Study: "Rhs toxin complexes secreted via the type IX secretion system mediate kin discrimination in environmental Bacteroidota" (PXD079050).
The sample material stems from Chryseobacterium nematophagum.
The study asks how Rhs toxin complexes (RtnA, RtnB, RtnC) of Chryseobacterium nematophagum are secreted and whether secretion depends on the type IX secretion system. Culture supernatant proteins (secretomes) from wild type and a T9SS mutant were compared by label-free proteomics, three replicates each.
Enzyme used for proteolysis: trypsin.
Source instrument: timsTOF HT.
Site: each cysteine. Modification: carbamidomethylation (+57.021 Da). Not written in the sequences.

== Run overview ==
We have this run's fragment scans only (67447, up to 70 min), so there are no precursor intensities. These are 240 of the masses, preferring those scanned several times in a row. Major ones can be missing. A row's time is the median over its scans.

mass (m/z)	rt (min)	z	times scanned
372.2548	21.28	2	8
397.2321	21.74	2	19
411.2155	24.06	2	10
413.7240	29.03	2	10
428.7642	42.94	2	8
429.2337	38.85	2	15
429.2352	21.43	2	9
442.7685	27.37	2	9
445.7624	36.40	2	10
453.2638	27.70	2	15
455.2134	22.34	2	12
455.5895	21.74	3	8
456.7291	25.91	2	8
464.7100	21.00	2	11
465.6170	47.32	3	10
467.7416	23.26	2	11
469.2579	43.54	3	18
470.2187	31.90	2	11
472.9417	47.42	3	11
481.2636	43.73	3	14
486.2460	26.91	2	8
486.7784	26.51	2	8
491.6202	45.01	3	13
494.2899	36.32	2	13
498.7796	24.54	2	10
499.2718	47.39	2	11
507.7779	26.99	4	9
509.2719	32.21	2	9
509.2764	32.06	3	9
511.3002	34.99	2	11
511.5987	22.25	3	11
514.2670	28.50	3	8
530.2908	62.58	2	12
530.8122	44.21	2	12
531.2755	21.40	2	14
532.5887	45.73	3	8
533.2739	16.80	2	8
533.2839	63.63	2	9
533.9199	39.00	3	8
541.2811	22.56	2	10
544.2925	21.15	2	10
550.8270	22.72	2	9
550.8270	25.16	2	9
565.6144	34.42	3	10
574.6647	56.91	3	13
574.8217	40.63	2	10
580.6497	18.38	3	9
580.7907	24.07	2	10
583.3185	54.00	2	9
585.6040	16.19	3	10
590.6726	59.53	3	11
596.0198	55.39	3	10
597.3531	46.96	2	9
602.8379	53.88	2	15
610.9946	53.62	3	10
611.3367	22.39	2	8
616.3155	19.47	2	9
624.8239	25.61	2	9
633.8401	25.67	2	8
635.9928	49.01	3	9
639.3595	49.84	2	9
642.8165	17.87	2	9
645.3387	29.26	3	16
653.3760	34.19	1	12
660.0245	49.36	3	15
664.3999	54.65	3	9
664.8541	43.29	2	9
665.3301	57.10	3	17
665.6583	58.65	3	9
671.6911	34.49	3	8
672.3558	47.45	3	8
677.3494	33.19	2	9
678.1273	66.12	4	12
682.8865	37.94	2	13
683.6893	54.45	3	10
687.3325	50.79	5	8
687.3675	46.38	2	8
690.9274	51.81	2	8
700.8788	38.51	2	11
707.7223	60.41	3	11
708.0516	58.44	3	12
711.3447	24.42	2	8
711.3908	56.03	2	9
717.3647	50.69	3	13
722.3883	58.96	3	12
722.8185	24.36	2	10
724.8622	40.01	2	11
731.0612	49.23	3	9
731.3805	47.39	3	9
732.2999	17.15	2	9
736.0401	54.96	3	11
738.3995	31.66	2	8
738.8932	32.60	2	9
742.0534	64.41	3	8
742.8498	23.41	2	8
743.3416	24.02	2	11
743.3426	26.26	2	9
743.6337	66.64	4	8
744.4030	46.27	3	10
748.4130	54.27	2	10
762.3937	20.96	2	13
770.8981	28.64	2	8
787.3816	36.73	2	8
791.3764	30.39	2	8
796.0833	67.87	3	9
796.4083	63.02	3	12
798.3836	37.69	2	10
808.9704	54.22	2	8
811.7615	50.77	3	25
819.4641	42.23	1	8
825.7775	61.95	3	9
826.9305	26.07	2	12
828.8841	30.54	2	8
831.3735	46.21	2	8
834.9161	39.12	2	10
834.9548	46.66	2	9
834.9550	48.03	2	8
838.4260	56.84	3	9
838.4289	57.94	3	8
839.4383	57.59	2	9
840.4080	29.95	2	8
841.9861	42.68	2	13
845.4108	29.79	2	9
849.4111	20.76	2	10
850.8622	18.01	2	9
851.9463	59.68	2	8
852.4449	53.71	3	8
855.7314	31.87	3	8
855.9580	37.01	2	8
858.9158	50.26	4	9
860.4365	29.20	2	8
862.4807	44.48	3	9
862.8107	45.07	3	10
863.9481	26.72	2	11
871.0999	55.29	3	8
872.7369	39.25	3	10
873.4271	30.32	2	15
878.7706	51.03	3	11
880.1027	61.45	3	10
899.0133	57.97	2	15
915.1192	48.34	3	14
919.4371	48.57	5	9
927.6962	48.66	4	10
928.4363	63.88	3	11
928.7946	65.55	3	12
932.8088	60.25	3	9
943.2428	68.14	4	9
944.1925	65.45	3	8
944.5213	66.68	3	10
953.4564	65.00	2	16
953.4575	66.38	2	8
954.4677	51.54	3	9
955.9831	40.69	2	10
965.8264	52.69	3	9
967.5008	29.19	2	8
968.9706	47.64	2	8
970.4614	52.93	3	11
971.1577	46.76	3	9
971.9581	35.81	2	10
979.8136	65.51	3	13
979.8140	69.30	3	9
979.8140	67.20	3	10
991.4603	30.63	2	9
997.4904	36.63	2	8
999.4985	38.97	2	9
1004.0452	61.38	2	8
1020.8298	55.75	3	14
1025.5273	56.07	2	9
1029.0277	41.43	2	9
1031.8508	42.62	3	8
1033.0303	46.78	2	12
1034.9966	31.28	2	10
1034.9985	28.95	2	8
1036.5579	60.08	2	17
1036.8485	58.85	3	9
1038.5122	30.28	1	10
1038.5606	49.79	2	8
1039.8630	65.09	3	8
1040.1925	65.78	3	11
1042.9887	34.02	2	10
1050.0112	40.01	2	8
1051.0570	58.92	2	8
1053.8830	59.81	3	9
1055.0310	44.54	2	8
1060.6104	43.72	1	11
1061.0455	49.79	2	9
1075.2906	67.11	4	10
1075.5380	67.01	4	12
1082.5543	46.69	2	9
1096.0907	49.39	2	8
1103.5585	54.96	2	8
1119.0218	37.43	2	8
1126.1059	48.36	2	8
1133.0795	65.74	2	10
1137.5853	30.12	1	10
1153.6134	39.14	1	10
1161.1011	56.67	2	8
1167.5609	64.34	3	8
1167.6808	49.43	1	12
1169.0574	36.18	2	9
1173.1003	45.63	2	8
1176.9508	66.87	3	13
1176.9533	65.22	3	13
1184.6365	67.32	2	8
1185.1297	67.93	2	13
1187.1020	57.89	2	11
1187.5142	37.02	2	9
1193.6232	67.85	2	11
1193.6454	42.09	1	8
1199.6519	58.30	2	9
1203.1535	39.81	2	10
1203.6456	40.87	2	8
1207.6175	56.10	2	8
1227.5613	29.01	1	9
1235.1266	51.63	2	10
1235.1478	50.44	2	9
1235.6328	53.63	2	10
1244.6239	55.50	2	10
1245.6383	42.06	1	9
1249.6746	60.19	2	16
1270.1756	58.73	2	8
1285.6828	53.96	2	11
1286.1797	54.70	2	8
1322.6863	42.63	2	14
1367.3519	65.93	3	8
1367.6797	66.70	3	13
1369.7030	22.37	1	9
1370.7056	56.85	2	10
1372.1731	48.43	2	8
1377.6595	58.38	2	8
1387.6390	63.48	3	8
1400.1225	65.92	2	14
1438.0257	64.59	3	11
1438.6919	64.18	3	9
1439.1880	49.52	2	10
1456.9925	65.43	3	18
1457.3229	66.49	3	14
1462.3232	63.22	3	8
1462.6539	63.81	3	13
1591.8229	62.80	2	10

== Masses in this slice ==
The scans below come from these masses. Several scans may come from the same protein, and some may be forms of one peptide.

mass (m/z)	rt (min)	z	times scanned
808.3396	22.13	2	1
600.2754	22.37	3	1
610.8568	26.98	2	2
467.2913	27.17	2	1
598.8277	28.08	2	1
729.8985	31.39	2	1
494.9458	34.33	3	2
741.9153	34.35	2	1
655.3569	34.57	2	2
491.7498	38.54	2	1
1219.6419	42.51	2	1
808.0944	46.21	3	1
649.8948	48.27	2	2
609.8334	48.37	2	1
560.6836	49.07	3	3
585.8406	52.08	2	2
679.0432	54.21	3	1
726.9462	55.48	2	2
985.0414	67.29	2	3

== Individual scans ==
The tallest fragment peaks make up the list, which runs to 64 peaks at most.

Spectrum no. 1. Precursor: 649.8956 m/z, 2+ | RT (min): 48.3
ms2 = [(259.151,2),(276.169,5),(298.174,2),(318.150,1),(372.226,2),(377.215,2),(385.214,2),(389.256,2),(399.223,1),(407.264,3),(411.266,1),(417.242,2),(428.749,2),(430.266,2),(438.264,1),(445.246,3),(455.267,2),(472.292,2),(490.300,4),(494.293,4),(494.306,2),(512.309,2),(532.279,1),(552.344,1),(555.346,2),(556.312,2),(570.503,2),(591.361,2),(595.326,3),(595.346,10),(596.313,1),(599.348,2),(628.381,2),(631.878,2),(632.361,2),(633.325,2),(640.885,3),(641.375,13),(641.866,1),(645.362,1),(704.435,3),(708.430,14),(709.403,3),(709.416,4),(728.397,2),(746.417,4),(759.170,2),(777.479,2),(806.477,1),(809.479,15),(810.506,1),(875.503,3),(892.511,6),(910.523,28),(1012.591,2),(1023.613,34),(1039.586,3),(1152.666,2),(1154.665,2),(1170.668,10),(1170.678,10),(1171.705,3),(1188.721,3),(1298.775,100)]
Matched peaks:
  407.26 y3 +FLK
  494.29 y4 +S
  595.35 y5 +T
  298.17 y5^2
  708.43 y6 +I
  809.48 y7 +T
  910.52 y8 +T
  1023.61 y9 +I
  512.31 y9^2
  1170.68 y10 +F
  276.17 b2 +KF
  389.26 b3 +I
  490.30 b4 +T
  591.36 b5 +T
  704.44 b6 +I
  892.51 b8 +TS
  1039.59 b9 +F
  1152.67 b10 +L
  372.23 b3-NH3
  472.29 b4-H2O
  875.50 b8-NH3
  640.89 prec-H2O^2
  641.38 prec-NH3^2
  1298.78 prec
Leading candidate: KFITTITSFLK
Confidence: secure, 99%
Protein: Uncharacterized protein (D1632_10240, A0A3M7LB22)

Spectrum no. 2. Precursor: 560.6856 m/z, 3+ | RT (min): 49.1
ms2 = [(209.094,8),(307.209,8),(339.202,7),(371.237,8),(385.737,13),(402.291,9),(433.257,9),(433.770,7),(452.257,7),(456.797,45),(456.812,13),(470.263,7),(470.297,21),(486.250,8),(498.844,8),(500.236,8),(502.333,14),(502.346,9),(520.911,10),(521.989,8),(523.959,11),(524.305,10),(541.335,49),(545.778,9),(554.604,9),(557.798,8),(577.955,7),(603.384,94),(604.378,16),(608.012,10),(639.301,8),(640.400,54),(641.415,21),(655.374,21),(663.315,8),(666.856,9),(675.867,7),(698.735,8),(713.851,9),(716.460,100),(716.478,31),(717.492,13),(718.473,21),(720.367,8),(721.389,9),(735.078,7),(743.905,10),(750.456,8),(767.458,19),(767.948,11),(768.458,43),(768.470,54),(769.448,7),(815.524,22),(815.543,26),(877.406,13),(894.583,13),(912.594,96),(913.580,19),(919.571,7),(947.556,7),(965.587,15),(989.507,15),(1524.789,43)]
Matched peaks:
  502.33 y4
  603.38 y5 +T
  716.46 y6 +I
  815.54 y7 +V
  912.59 y8 +P
  456.80 y8^2
  470.30 b4
  541.34 b5 +A
  640.40 b6 +V
  768.46 b7 +Q
  433.26 b8^2 +P
  894.58 y8-H2O
  339.20 b3-H2O
  524.31 b5-NH3
  750.46 b7-H2O
  947.56 b9-NH3
Leading candidate: VKEIAVQPVITTILR
Confidence: secure, 99%
Protein: Uracil phosphoribosyltransferase (D1632_05970, A0A3M7LDV5)

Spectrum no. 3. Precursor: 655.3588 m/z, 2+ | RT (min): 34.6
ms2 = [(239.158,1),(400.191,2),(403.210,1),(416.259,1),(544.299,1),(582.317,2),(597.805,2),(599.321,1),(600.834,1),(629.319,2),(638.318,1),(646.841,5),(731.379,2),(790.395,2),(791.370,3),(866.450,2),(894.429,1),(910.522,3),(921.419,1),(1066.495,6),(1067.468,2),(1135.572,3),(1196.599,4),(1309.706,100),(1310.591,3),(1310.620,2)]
Matched peaks:
  416.26 y3 +LQR
  400.19 b3 +RQD
  731.38 b6 +IAF
  1135.57 b9 +YLQ
  646.84 prec-NH3^2
Leading candidate: RQDIAFYLQR
Confidence: probable, 90%
Protein: Glyoxalase (D1631_10430, A0A3M7TH68)

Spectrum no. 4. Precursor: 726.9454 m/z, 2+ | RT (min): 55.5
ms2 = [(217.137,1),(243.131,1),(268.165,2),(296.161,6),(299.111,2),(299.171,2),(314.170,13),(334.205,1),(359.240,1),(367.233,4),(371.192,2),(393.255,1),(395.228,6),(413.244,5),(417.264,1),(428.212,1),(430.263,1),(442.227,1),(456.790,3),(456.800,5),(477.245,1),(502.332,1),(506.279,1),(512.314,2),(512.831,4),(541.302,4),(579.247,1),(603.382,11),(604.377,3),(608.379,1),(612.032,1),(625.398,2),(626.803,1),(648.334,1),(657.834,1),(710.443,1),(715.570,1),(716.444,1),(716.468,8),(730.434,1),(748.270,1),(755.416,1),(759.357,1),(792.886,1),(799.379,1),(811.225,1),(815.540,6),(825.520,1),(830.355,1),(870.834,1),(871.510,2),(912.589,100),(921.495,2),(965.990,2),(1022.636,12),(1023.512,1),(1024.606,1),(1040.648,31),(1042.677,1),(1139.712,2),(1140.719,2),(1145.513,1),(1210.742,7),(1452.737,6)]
Compared with scan 2, the neutral mass is about 227.16 Da lighter. The peaks in common include scan 2's y4, y5, y6, y7, y8 and y8^2. Moved by the same mass: scan 2's b5 to 314.17 (b3 here), b6 to 413.24 (b4 here), b7 to 541.30 (b5 here).
Matched peaks:
  502.33 y4
  603.38 y5 +T
  716.47 y6 +I
  815.54 y7 +V
  912.59 y8 +P
  456.80 y8^2
  1040.65 y9 +Q
  1139.71 y10 +V
  1210.74 y11 +A
  243.13 b2 +EI
  314.17 b3 +A
  413.24 b4 +V
  541.30 b5 +Q
  1022.64 y9-H2O
  512.31 y9-NH3^2
  296.16 b3-H2O
  395.23 b4-H2O
  299.17 int(AVQ)
  1140.72 y10 iso1
Leading candidate: EIAVQPVITTILR
Confidence: secure, 99%
Protein: Uracil phosphoribosyltransferase (D1632_05970, A0A3M7LDV5)

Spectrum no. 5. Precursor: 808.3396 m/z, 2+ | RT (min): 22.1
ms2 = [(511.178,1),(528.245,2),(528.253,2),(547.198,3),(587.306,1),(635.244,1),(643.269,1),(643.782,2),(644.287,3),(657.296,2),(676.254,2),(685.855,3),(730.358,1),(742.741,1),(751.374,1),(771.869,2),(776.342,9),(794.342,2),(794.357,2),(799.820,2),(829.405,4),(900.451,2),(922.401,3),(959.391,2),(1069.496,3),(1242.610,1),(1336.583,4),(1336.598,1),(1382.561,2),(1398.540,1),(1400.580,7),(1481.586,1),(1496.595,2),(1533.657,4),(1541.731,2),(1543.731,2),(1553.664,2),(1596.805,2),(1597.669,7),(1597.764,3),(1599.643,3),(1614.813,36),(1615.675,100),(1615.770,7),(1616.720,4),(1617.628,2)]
Matched peaks:
  528.25 y4
  657.30 y5 +E
  794.36 y6 +H
  922.40 y7 +Q
  1069.50 y8 +F
  643.27 y10^2 +SE
  1400.58 y11 +D
  547.20 b5
  959.39 b8 +FQH
  1398.54 b11 +EYM(+15.99)
  730.36 y6-CH4SO
  776.34 y6-H2O
  1336.58 y11-CH4SO
  1382.56 y11-H2O
  1496.60 y12-H2O
  676.25 b6-H2O
  799.82 prec-NH3^2
  1615.68 prec
Leading candidate: TNDSEFQHEYM(+15.99)AK
Confidence: secure, 99%
Protein: Uncharacterized protein (D1632_10240, A0A3M7LB22)

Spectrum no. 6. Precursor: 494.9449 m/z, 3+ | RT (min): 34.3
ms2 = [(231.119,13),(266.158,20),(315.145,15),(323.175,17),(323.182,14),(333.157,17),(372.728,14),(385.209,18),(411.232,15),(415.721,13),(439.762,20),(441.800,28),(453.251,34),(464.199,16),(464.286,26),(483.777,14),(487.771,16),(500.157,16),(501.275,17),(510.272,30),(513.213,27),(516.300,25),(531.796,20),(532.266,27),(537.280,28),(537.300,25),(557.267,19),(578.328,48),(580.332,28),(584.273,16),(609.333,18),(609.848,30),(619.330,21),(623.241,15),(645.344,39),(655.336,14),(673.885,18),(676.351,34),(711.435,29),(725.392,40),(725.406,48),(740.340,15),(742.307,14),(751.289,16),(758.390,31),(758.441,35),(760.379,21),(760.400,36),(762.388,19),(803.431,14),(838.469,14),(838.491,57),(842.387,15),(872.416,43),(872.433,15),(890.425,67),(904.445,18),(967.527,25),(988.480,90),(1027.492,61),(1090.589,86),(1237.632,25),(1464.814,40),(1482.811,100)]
Matched peaks:
  464.29 y4
  578.33 y5 +N
  725.39 y6 +F
  838.49 y7 +L
  967.53 y8 +E
  609.33 y10^2 +HI
  266.16 b2 +HK
  516.30 b4 +HI
  645.34 b5 +E
  323.18 b5^2
  758.44 b6 +L
  453.25 b7^2 +F
  510.27 b8^2 +N
  1090.59 b9 +A
  1237.63 b10 +F
  619.33 b10^2
  411.23 y7-NH3^2
  531.80 y9-H2O^2
  385.21 b3-H2O
  501.28 b8-H2O^2
  537.28 b9-NH3^2
  1482.81 prec
  333.16 int(FNA)
Leading candidate: HKHIELFNAFVK
Confidence: secure, 99%
Protein: Uncharacterized protein (D1632_10240, A0A3M7LB22)

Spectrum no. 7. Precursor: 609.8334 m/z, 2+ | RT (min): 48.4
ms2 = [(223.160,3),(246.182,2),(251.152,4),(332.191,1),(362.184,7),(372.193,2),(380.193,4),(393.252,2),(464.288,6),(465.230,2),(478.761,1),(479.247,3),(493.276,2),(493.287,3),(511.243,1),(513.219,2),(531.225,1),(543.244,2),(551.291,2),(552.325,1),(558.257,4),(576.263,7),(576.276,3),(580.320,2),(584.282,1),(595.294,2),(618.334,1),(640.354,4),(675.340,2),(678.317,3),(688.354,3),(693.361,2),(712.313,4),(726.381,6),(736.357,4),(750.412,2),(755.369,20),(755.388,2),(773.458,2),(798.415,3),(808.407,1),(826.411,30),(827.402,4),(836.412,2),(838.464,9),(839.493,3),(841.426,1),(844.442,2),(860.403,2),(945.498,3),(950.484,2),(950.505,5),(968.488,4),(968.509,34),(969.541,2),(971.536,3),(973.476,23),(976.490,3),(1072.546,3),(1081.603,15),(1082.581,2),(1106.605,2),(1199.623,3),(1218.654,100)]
Compared with scan 6, this peptide measures about 264.16 Da lighter. The peaks in common include scan 6's y4. Moved by the same mass: that scan's b9 to 826.41 (b7 here), b10 to 973.48 (b8 here).
Matched peaks:
  246.18 y2 +VK
  393.25 y3 +F
  464.29 y4 +A
  726.38 y6 +FN(+0.98)
  968.51 y8 +EL
  1081.60 y9 +I
  251.15 b2 +HI
  380.19 b3 +E
  493.28 b4 +L
  640.35 b5 +F
  755.37 b6 +N(+0.98)
  826.41 b7 +A
  973.48 b8 +F
  1072.55 b9 +V
  950.51 y8-H2O
  362.18 b3-H2O
  808.41 b7-H2O
  223.16 a2
  798.42 a7
  1218.65 prec
Leading candidate: HIELFN(+0.98)AFVK
Confidence: secure, 99%
Protein: Uncharacterized protein (D1632_10240, A0A3M7LB22)

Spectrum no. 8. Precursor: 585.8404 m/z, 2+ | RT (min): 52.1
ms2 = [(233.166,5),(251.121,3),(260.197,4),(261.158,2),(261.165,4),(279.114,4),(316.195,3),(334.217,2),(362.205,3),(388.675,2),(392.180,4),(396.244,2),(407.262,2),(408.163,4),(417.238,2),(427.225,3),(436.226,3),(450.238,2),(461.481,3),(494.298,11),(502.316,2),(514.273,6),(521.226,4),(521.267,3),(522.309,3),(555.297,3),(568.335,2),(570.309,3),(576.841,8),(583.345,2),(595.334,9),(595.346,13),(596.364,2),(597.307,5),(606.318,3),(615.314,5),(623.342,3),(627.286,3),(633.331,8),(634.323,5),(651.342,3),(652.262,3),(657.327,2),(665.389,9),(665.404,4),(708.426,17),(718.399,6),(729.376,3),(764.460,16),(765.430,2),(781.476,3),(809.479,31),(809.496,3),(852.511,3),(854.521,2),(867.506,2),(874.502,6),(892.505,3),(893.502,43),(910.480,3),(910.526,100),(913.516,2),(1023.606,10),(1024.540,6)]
Compared with scan 1, this peptide measures about 128.11 Da lighter. Shared peaks include that scan's y3, y4, y5, y6, y7, y8 and y9.
Matched peaks:
  260.20 y2 +LK
  407.26 y3 +F
  494.30 y4 +S
  595.35 y5 +T
  708.43 y6 +I
  809.48 y7 +T
  910.53 y8 +T
  1023.61 y9 +I
  261.16 b2 +FI
  362.21 b3 +T
  396.24 y7-H2O^2
  892.51 y8-H2O
  893.50 y8-NH3
  233.17 a2
  334.22 a3
  576.84 prec-H2O^2
Leading candidate: FITTITSFLK
Confidence: secure, 99%
Protein: Uncharacterized protein (D1632_10240, A0A3M7LB22)

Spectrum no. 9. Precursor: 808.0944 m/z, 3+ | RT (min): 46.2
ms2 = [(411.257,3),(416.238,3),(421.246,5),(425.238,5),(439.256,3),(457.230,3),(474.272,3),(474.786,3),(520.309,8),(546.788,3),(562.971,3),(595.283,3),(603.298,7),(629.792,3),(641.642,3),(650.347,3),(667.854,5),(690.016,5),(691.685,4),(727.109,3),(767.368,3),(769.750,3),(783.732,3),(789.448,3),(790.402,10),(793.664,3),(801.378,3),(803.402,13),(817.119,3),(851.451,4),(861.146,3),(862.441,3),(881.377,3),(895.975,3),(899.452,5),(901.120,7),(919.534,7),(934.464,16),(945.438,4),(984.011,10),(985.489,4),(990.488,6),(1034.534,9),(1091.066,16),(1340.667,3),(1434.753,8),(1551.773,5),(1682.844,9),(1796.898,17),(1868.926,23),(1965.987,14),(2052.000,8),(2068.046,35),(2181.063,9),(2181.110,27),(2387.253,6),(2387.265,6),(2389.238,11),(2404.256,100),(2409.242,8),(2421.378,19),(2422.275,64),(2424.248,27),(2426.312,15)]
Matched peaks:
  851.45 y7
  1682.84 y15
  1796.90 y16 +N
  934.46 y17^2 +A
  984.01 y18^2 +V
  2068.05 y19 +T
  1034.53 y19^2
  690.02 y19^3
  2181.11 y20 +L
  1091.07 y20^2
  546.79 y9-H2O^2
  439.26 b4-NH3
  2422.28 prec
Leading candidate: QLLTVANSNGSINKMELLDYAK
Confidence: probable, 90%
Protein: Uncharacterized protein (D1632_10240, A0A3M7LB22)

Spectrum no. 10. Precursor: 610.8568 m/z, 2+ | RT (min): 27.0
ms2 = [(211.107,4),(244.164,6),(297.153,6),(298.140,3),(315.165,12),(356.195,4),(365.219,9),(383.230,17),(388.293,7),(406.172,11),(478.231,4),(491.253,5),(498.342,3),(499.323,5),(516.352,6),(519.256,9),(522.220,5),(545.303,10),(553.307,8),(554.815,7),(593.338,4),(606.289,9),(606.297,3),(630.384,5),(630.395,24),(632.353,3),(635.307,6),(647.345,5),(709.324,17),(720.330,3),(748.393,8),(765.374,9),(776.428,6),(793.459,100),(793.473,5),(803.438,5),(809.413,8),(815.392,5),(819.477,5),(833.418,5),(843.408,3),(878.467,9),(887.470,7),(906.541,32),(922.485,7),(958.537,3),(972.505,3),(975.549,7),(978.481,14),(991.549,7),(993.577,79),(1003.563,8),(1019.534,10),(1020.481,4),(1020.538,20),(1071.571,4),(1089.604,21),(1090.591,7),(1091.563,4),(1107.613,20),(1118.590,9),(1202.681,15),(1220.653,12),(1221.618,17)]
Matched peaks:
  388.29 y3 +IKK
  516.35 y4 +Q
  630.40 y5 +N
  793.46 y6 +Y
  906.54 y7 +I
  993.58 y8 +S
  1107.61 y9 +N
  315.17 b3 +LNS
  833.42 b7
  498.34 y4-H2O
  499.32 y4-NH3
  776.43 y6-NH3
  1089.60 y9-H2O
  1090.59 y9-NH3
  545.30 y9-H2O^2
  211.11 b2-NH3
  298.14 b3-NH3
  356.20 int(NQI)
  406.17 int(YNQ)
  478.23 int(NSIY)
  519.26 int(IYNQ)
Leading candidate: LNSIYNQIKK
Confidence: secure, 99%
Protein: Uncharacterized protein (D1632_10240, A0A3M7LB22)

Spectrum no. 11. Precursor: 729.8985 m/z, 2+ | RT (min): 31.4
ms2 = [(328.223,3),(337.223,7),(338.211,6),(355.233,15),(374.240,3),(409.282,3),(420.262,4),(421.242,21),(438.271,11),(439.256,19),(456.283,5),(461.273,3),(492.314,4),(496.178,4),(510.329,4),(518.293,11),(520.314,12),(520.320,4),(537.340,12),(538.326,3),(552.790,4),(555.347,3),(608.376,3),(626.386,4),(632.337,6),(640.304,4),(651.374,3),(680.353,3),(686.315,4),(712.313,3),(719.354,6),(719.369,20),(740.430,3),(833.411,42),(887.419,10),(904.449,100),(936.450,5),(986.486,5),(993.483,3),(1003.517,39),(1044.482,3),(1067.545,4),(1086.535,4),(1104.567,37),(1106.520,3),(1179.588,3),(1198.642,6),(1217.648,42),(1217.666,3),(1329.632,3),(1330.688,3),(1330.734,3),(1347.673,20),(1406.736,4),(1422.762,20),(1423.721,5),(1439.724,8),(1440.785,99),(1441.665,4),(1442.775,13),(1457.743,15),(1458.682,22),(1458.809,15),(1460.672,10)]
Compared with scan 9, the neutral mass is about 963.48 Da lighter. Shifted by that mass, divided by the ion's charge: scan 9's y15 to 719.37 (y7 here), y16 to 833.41 (y8 here), y19 to 1104.57 (y11 here), y19^2 to 552.79 (y11^2 here), y20 to 1217.65 (y12 here).
Matched peaks:
  374.24 y3 +INK
  461.27 y4 +S
  518.29 y5 +G
  632.34 y6 +N
  719.37 y7 +S
  833.41 y8 +N
  904.45 y9 +A
  1003.52 y10 +V
  1104.57 y11 +T
  552.79 y11^2
  1217.65 y12 +L
  1330.73 y13 +L
  355.23 b3 +QLL
  456.28 b4 +T
  555.35 b5 +V
  626.39 b6 +A
  740.43 b7 +N
  1198.64 b12
  887.42 y9-NH3
  986.49 y10-NH3
  337.22 b3-H2O
  338.21 b3-NH3
  438.27 b4-H2O
  439.26 b4-NH3
  537.34 b5-H2O
  538.33 b5-NH3
  608.38 b6-H2O
  1067.55 b11-H2O
  328.22 int(LLT)
Leading candidate: QLLTVANSNGSINK
Confidence: secure, 99%
Protein: Uncharacterized protein (D1632_10240, A0A3M7LB22)

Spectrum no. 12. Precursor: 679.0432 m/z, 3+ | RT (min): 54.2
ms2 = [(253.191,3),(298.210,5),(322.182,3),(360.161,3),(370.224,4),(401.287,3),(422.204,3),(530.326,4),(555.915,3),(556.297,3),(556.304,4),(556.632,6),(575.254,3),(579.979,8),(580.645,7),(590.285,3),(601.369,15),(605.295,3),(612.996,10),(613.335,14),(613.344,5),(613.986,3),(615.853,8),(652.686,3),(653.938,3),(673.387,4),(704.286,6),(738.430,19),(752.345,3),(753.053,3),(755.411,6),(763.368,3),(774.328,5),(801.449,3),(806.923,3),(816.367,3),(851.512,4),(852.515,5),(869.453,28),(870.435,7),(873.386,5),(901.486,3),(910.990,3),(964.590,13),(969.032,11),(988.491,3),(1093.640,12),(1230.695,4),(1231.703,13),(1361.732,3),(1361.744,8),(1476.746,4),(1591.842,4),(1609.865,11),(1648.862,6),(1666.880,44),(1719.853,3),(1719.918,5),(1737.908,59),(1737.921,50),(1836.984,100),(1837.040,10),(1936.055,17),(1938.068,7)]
Matched peaks:
  401.29 y3 +ILR
  530.33 y4 +E
  601.37 y5 +A
  738.43 y6 +H
  851.51 y7 +I
  964.59 y8 +L
  1093.64 y9 +E
  1230.70 y10 +H
  615.85 y10^2
  1361.73 y11 +M
  1609.87 y13 +TF
  1666.88 y14 +G
  1737.91 y15 +A
  869.45 y15^2
  579.98 y15^3
  1836.98 y16 +V
  613.00 y16^3
  1936.06 y17 +V
  298.21 b3 +VVV
  1591.84 y13-H2O
  1648.86 y14-H2O
  1719.92 y15-H2O
  613.34 y16^3 iso1
Leading candidate: VVVAGTFMHELIHAEILR
Confidence: secure, 99%
Protein: Uncharacterized protein (D1632_10240, A0A3M7LB22)

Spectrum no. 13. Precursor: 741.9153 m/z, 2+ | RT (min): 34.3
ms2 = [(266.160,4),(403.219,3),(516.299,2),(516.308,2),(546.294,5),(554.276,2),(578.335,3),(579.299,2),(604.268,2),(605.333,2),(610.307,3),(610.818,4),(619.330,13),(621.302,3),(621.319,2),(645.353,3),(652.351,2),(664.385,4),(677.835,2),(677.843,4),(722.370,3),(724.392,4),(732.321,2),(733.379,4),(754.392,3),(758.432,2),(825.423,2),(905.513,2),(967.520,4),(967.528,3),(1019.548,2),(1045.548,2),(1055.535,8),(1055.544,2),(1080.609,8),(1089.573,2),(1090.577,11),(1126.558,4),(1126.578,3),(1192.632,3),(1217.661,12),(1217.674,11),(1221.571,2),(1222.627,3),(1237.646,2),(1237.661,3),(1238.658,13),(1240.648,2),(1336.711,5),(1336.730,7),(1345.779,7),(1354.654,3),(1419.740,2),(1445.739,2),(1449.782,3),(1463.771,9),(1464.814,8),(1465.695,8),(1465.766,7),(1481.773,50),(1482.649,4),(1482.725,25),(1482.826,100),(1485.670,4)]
Same neutral mass as scan 6, in a different charge state and at about the same time. The peaks in common include scan 6's b4, b5, b6, b9, b10, b10^2, y5 and y8.
Matched peaks:
  578.34 y5
  967.53 y8 +ELF
  1080.61 y9 +I
  1217.67 y10 +H
  1345.78 y11 +K
  266.16 b2 +HK
  403.22 b3 +H
  516.31 b4 +I
  645.35 b5 +E
  758.43 b6 +L
  905.51 b7 +F
  1019.55 b8 +N
  1090.58 b9 +A
  1237.65 b10 +F
  619.33 b10^2
  1336.71 b11 +V
  664.39 y11-H2O^2
  610.82 b10-NH3^2
  1482.83 prec
Leading candidate: HKHIELFNAFVK
Confidence: secure, 99%
Protein: Uncharacterized protein (D1632_10240, A0A3M7LB22)

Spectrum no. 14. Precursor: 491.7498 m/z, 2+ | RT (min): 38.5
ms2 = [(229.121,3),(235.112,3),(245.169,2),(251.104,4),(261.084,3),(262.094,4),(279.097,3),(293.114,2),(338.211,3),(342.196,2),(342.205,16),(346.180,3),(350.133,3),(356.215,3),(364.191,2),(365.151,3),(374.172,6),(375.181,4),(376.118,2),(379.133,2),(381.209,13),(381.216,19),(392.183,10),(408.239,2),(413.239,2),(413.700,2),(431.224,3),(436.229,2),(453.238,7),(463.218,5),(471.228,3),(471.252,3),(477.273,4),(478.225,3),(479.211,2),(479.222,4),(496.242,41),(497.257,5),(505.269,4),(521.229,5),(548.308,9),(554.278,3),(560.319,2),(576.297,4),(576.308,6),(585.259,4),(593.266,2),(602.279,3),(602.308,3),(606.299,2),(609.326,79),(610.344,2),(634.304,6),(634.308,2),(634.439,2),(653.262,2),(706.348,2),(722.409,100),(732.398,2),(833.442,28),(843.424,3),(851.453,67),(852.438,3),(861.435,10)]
Matched peaks:
  381.22 y3 +YAK
  496.24 y4 +D
  609.33 y5 +L
  722.41 y6 +L
  851.45 y7 +E
  374.17 b3 +MEL
  602.28 b5 +LD
  364.19 y3-NH3
  478.23 y4-H2O
  479.21 y4-NH3
  833.44 y7-H2O
  346.18 a3
  229.12 int(LD)
  251.10 int(DY-CO)
  279.10 int(DY)
  342.21 int(LLD)
  350.13 int(DYA)
  392.18 int(LDY)
  463.22 int(LDYA)
  505.27 int(LLDY)
Leading candidate: MELLDYAK
Confidence: secure, 99%
Protein: Uncharacterized protein (D1632_10240, A0A3M7LB22)

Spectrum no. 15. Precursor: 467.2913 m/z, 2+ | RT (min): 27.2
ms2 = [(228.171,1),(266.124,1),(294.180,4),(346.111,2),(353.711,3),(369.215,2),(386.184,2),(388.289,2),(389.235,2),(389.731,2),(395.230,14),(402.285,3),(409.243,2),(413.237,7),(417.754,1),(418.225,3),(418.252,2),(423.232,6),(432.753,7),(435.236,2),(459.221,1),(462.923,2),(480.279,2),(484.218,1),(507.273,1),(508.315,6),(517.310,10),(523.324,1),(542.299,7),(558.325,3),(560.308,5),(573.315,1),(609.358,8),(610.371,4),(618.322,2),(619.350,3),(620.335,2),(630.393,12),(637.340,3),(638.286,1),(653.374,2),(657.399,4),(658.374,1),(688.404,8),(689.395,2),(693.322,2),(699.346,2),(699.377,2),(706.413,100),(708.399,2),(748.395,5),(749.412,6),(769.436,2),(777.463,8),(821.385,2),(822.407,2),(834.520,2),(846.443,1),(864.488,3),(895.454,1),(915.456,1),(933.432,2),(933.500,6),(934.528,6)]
Matched peaks:
  294.18 y2 +FK
  395.23 y3 +T
  508.32 y4 +I
  609.36 y5 +T
  706.41 y6 +P
  353.71 y6^2
  834.52 y7 +K
  417.75 y7^2
  228.17 b2 +VK
  688.40 y6-H2O
  689.40 y6-NH3
  409.24 b4-NH3
  413.24 int(PTIT)
  560.31 int(PTITF)
Leading candidate: VKPTITFK
Confidence: secure, 99%
Protein: Uncharacterized protein (D1632_10240, A0A3M7LB22)

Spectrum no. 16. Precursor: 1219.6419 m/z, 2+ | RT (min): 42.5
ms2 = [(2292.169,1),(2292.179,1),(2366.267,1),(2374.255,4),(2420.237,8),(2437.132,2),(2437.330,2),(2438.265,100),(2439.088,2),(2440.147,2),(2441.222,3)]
Matched peaks:
  2292.17 b21
  2292.18 y21-H2O
  2438.27 prec
Leading candidate: QLLTVANSNGSINKM(+15.99)ELLDYAK
Confidence: uncertain, 60%
Other candidates: other (uncertain, 40%)
Protein: Uncharacterized protein (D1632_10240, A0A3M7LB22), if the peptide is right

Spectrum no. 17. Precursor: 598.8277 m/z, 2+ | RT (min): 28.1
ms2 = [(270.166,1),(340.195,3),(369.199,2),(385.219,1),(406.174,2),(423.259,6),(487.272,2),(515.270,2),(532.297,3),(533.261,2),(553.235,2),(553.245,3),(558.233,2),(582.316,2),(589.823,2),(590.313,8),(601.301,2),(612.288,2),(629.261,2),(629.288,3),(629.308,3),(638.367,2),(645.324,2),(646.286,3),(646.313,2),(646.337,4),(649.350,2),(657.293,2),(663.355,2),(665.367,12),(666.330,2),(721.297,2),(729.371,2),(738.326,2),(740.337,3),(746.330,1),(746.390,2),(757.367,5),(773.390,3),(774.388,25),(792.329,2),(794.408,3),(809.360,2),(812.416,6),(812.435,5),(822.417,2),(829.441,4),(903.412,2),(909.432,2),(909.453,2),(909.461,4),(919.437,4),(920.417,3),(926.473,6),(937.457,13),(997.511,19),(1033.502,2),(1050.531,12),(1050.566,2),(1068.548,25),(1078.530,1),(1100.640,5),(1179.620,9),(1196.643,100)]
Matched peaks:
  423.26 y3 +YLK
  665.37 y5 +NQ
  812.44 y6 +F
  926.47 y7 +N
  997.51 y8 +A
  1068.55 y9 +A
  385.22 b4
  532.30 b5 +F
  646.34 b6 +N
  774.39 b7 +Q
  937.46 b8 +Y
  1050.53 b9 +L
  909.45 y7-NH3
  515.27 b5-NH3
  629.31 b6-NH3
  757.37 b7-NH3
  919.44 b8-H2O
  920.42 b8-NH3
  1033.50 b9-NH3
  746.39 a7
  909.46 a8
  589.82 prec-H2O^2
  590.31 prec-NH3^2
  1196.64 prec
  406.17 int(NQY)
Leading candidate: KAANFNQYLK
Confidence: secure, 99%
Protein: Uncharacterized protein (D1632_10240, A0A3M7LB22)

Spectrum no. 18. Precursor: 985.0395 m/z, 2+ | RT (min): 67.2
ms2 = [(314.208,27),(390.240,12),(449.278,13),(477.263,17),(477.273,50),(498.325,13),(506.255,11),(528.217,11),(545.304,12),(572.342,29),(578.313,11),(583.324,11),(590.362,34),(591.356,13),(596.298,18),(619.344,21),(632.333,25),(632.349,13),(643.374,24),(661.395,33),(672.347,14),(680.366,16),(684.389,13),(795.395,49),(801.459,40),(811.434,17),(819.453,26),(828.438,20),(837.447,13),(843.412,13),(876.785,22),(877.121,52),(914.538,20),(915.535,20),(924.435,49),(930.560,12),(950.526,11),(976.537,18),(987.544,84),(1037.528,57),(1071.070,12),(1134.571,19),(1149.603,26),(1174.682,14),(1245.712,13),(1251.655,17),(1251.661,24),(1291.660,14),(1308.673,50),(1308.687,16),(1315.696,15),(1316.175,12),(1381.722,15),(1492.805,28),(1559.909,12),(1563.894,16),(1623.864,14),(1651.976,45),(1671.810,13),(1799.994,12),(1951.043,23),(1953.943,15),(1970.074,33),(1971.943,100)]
Matched peaks:
  545.30 y6
  632.33 y7 +S
  795.40 y8 +Y
  924.44 y9 +E
  1037.53 y10 +L
  1251.66 y12 +TI
  1308.67 y13 +G
  1492.81 y15 +LA
  828.44 y16^2 +Y
  314.21 b3 +SIL
  477.27 b4 +Y
  590.36 b5 +L
  661.40 b6 +A
  819.45 b8 +GT
  1174.68 b11 +ILE
  1291.66 y13-NH3
  572.34 b5-H2O
  643.37 b6-H2O
  801.46 b8-H2O
  914.54 b9-H2O
  449.28 a4
  976.54 prec-NH3^2
  390.24 int(ILY)
  915.54 b9-H2O iso1
Leading candidate: SILYLAGTILEYSGGLNGK
Confidence: secure, 99%
Protein: Iron-sulfur cluster assembly accessory protein (D1631_02690, A0A3M7LFD5)

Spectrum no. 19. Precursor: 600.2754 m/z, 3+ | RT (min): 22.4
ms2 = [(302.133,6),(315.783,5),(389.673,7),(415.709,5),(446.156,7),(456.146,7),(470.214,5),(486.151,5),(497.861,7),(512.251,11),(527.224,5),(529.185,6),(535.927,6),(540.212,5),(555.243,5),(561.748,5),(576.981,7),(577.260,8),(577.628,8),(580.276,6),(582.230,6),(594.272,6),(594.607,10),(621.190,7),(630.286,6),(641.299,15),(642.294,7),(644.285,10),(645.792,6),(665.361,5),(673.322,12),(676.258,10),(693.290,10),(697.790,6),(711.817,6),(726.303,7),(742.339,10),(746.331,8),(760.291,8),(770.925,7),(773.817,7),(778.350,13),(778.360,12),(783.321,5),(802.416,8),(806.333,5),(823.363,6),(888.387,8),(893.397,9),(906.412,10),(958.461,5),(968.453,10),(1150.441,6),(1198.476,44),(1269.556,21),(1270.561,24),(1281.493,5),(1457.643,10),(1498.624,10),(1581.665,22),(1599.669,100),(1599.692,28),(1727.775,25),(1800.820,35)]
Matched peaks:
  512.25 y4
  641.30 y5 +E
  778.36 y6 +H
  906.41 y7 +Q
  1269.56 y10 +SEF
  1498.62 y12 +ND
  1599.67 y13 +T
  1727.78 y14 +K
  746.33 b7
  893.40 b8 +F
  644.29 b11^2 +QHE
  1581.67 b13 +YM
  594.27 prec-H2O^3
  594.61 prec-NH3^3
  1270.56 y10 iso1
Leading candidate: AKTNDSEFQHEYMAK
Confidence: secure, 99%
Protein: Uncharacterized protein (D1632_10240, A0A3M7LB22)

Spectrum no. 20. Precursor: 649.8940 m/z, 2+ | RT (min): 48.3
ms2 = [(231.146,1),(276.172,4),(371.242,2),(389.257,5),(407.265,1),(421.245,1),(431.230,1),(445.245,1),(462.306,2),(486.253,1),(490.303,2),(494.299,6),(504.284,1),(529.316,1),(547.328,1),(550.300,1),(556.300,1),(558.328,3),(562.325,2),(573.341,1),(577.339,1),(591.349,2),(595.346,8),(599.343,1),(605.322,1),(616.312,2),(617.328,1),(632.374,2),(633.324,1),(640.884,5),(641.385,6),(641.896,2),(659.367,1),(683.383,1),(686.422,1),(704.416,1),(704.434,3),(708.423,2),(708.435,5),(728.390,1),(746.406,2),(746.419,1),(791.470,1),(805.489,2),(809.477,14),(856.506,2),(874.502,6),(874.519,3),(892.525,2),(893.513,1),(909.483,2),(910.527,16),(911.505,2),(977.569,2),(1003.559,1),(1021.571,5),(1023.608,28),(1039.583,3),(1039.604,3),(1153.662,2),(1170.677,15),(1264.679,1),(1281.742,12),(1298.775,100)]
The same precursor as scan 1 and at about the same time. Shared peaks include scan 1's y3, y4, y5, y6, y7, y8, y9 and y10.
Matched peaks:
  407.27 y3 +FLK
  494.30 y4 +S
  595.35 y5 +T
  708.44 y6 +I
  809.48 y7 +T
  910.53 y8 +T
  1023.61 y9 +I
  1170.68 y10 +F
  276.17 b2 +KF
  389.26 b3 +I
  490.30 b4 +T
  591.35 b5 +T
  704.43 b6 +I
  805.49 b7 +T
  892.53 b8 +S
  1039.58 b9 +F
  577.34 y5-H2O
  791.47 y7-H2O
  1153.66 y10-NH3
  371.24 b3-H2O
  573.34 b5-H2O
  686.42 b6-H2O
  874.50 b8-H2O
  1021.57 b9-H2O
  462.31 a4
  640.88 prec-H2O^2
  641.39 prec-NH3^2
  1298.78 prec
Leading candidate: KFITTITSFLK
Confidence: secure, 99%
Protein: Uncharacterized protein (D1632_10240, A0A3M7LB22)

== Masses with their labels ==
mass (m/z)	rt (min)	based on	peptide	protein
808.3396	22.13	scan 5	TNDSEFQHEYM(+15.99)AK	Uncharacterized protein (A0A3M7LB22)
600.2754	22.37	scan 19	AKTNDSEFQHEYMAK	Uncharacterized protein (A0A3M7LB22)
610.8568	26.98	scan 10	LNSIYNQIKK	Uncharacterized protein (A0A3M7LB22)
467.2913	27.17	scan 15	VKPTITFK	Uncharacterized protein (A0A3M7LB22)
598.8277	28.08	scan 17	KAANFNQYLK	Uncharacterized protein (A0A3M7LB22)
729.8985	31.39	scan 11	QLLTVANSNGSINK	Uncharacterized protein (A0A3M7LB22)
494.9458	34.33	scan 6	HKHIELFNAFVK	Uncharacterized protein (A0A3M7LB22)
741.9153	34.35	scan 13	HKHIELFNAFVK	Uncharacterized protein (A0A3M7LB22)
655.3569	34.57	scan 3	RQDIAFYLQR	Glyoxalase (A0A3M7TH68)
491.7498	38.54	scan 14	MELLDYAK	Uncharacterized protein (A0A3M7LB22)
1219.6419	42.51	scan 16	QLLTVANSNGSINKM(+15.99)ELLDYAK (uncertain)	Uncharacterized protein (A0A3M7LB22), if the peptide is right
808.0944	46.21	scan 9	QLLTVANSNGSINKMELLDYAK	Uncharacterized protein (A0A3M7LB22)
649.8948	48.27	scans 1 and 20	KFITTITSFLK	Uncharacterized protein (A0A3M7LB22)
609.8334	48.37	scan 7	HIELFN(+0.98)AFVK	Uncharacterized protein (A0A3M7LB22)
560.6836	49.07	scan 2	VKEIAVQPVITTILR	Uracil phosphoribosyltransferase (A0A3M7LDV5)
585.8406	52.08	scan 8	FITTITSFLK	Uncharacterized protein (A0A3M7LB22)
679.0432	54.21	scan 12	VVVAGTFMHELIHAEILR	Uncharacterized protein (A0A3M7LB22)
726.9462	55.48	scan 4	EIAVQPVITTILR	Uracil phosphoribosyltransferase (A0A3M7LDV5)
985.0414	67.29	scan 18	SILYLAGTILEYSGGLNGK	Iron-sulfur cluster assembly accessory protein (A0A3M7LFD5)

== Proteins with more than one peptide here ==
- Scans 1, 5, 6, 7, 8, 9, 10, 11, 12, 13, 14, 15, 17, 19 and 20: 13 peptides of Uncharacterized protein (D1632_10240, A0A3M7LB22). These scans cover residues 386-393, 398-416, 467-506 and 508-545 of its 596 residues. Scan 16 may belong here too.
- Scans 2 and 4: 2 peptides of Uracil phosphoribosyltransferase (D1632_05970, A0A3M7LDV5). These scans cover residues 67-81 of its 217 residues.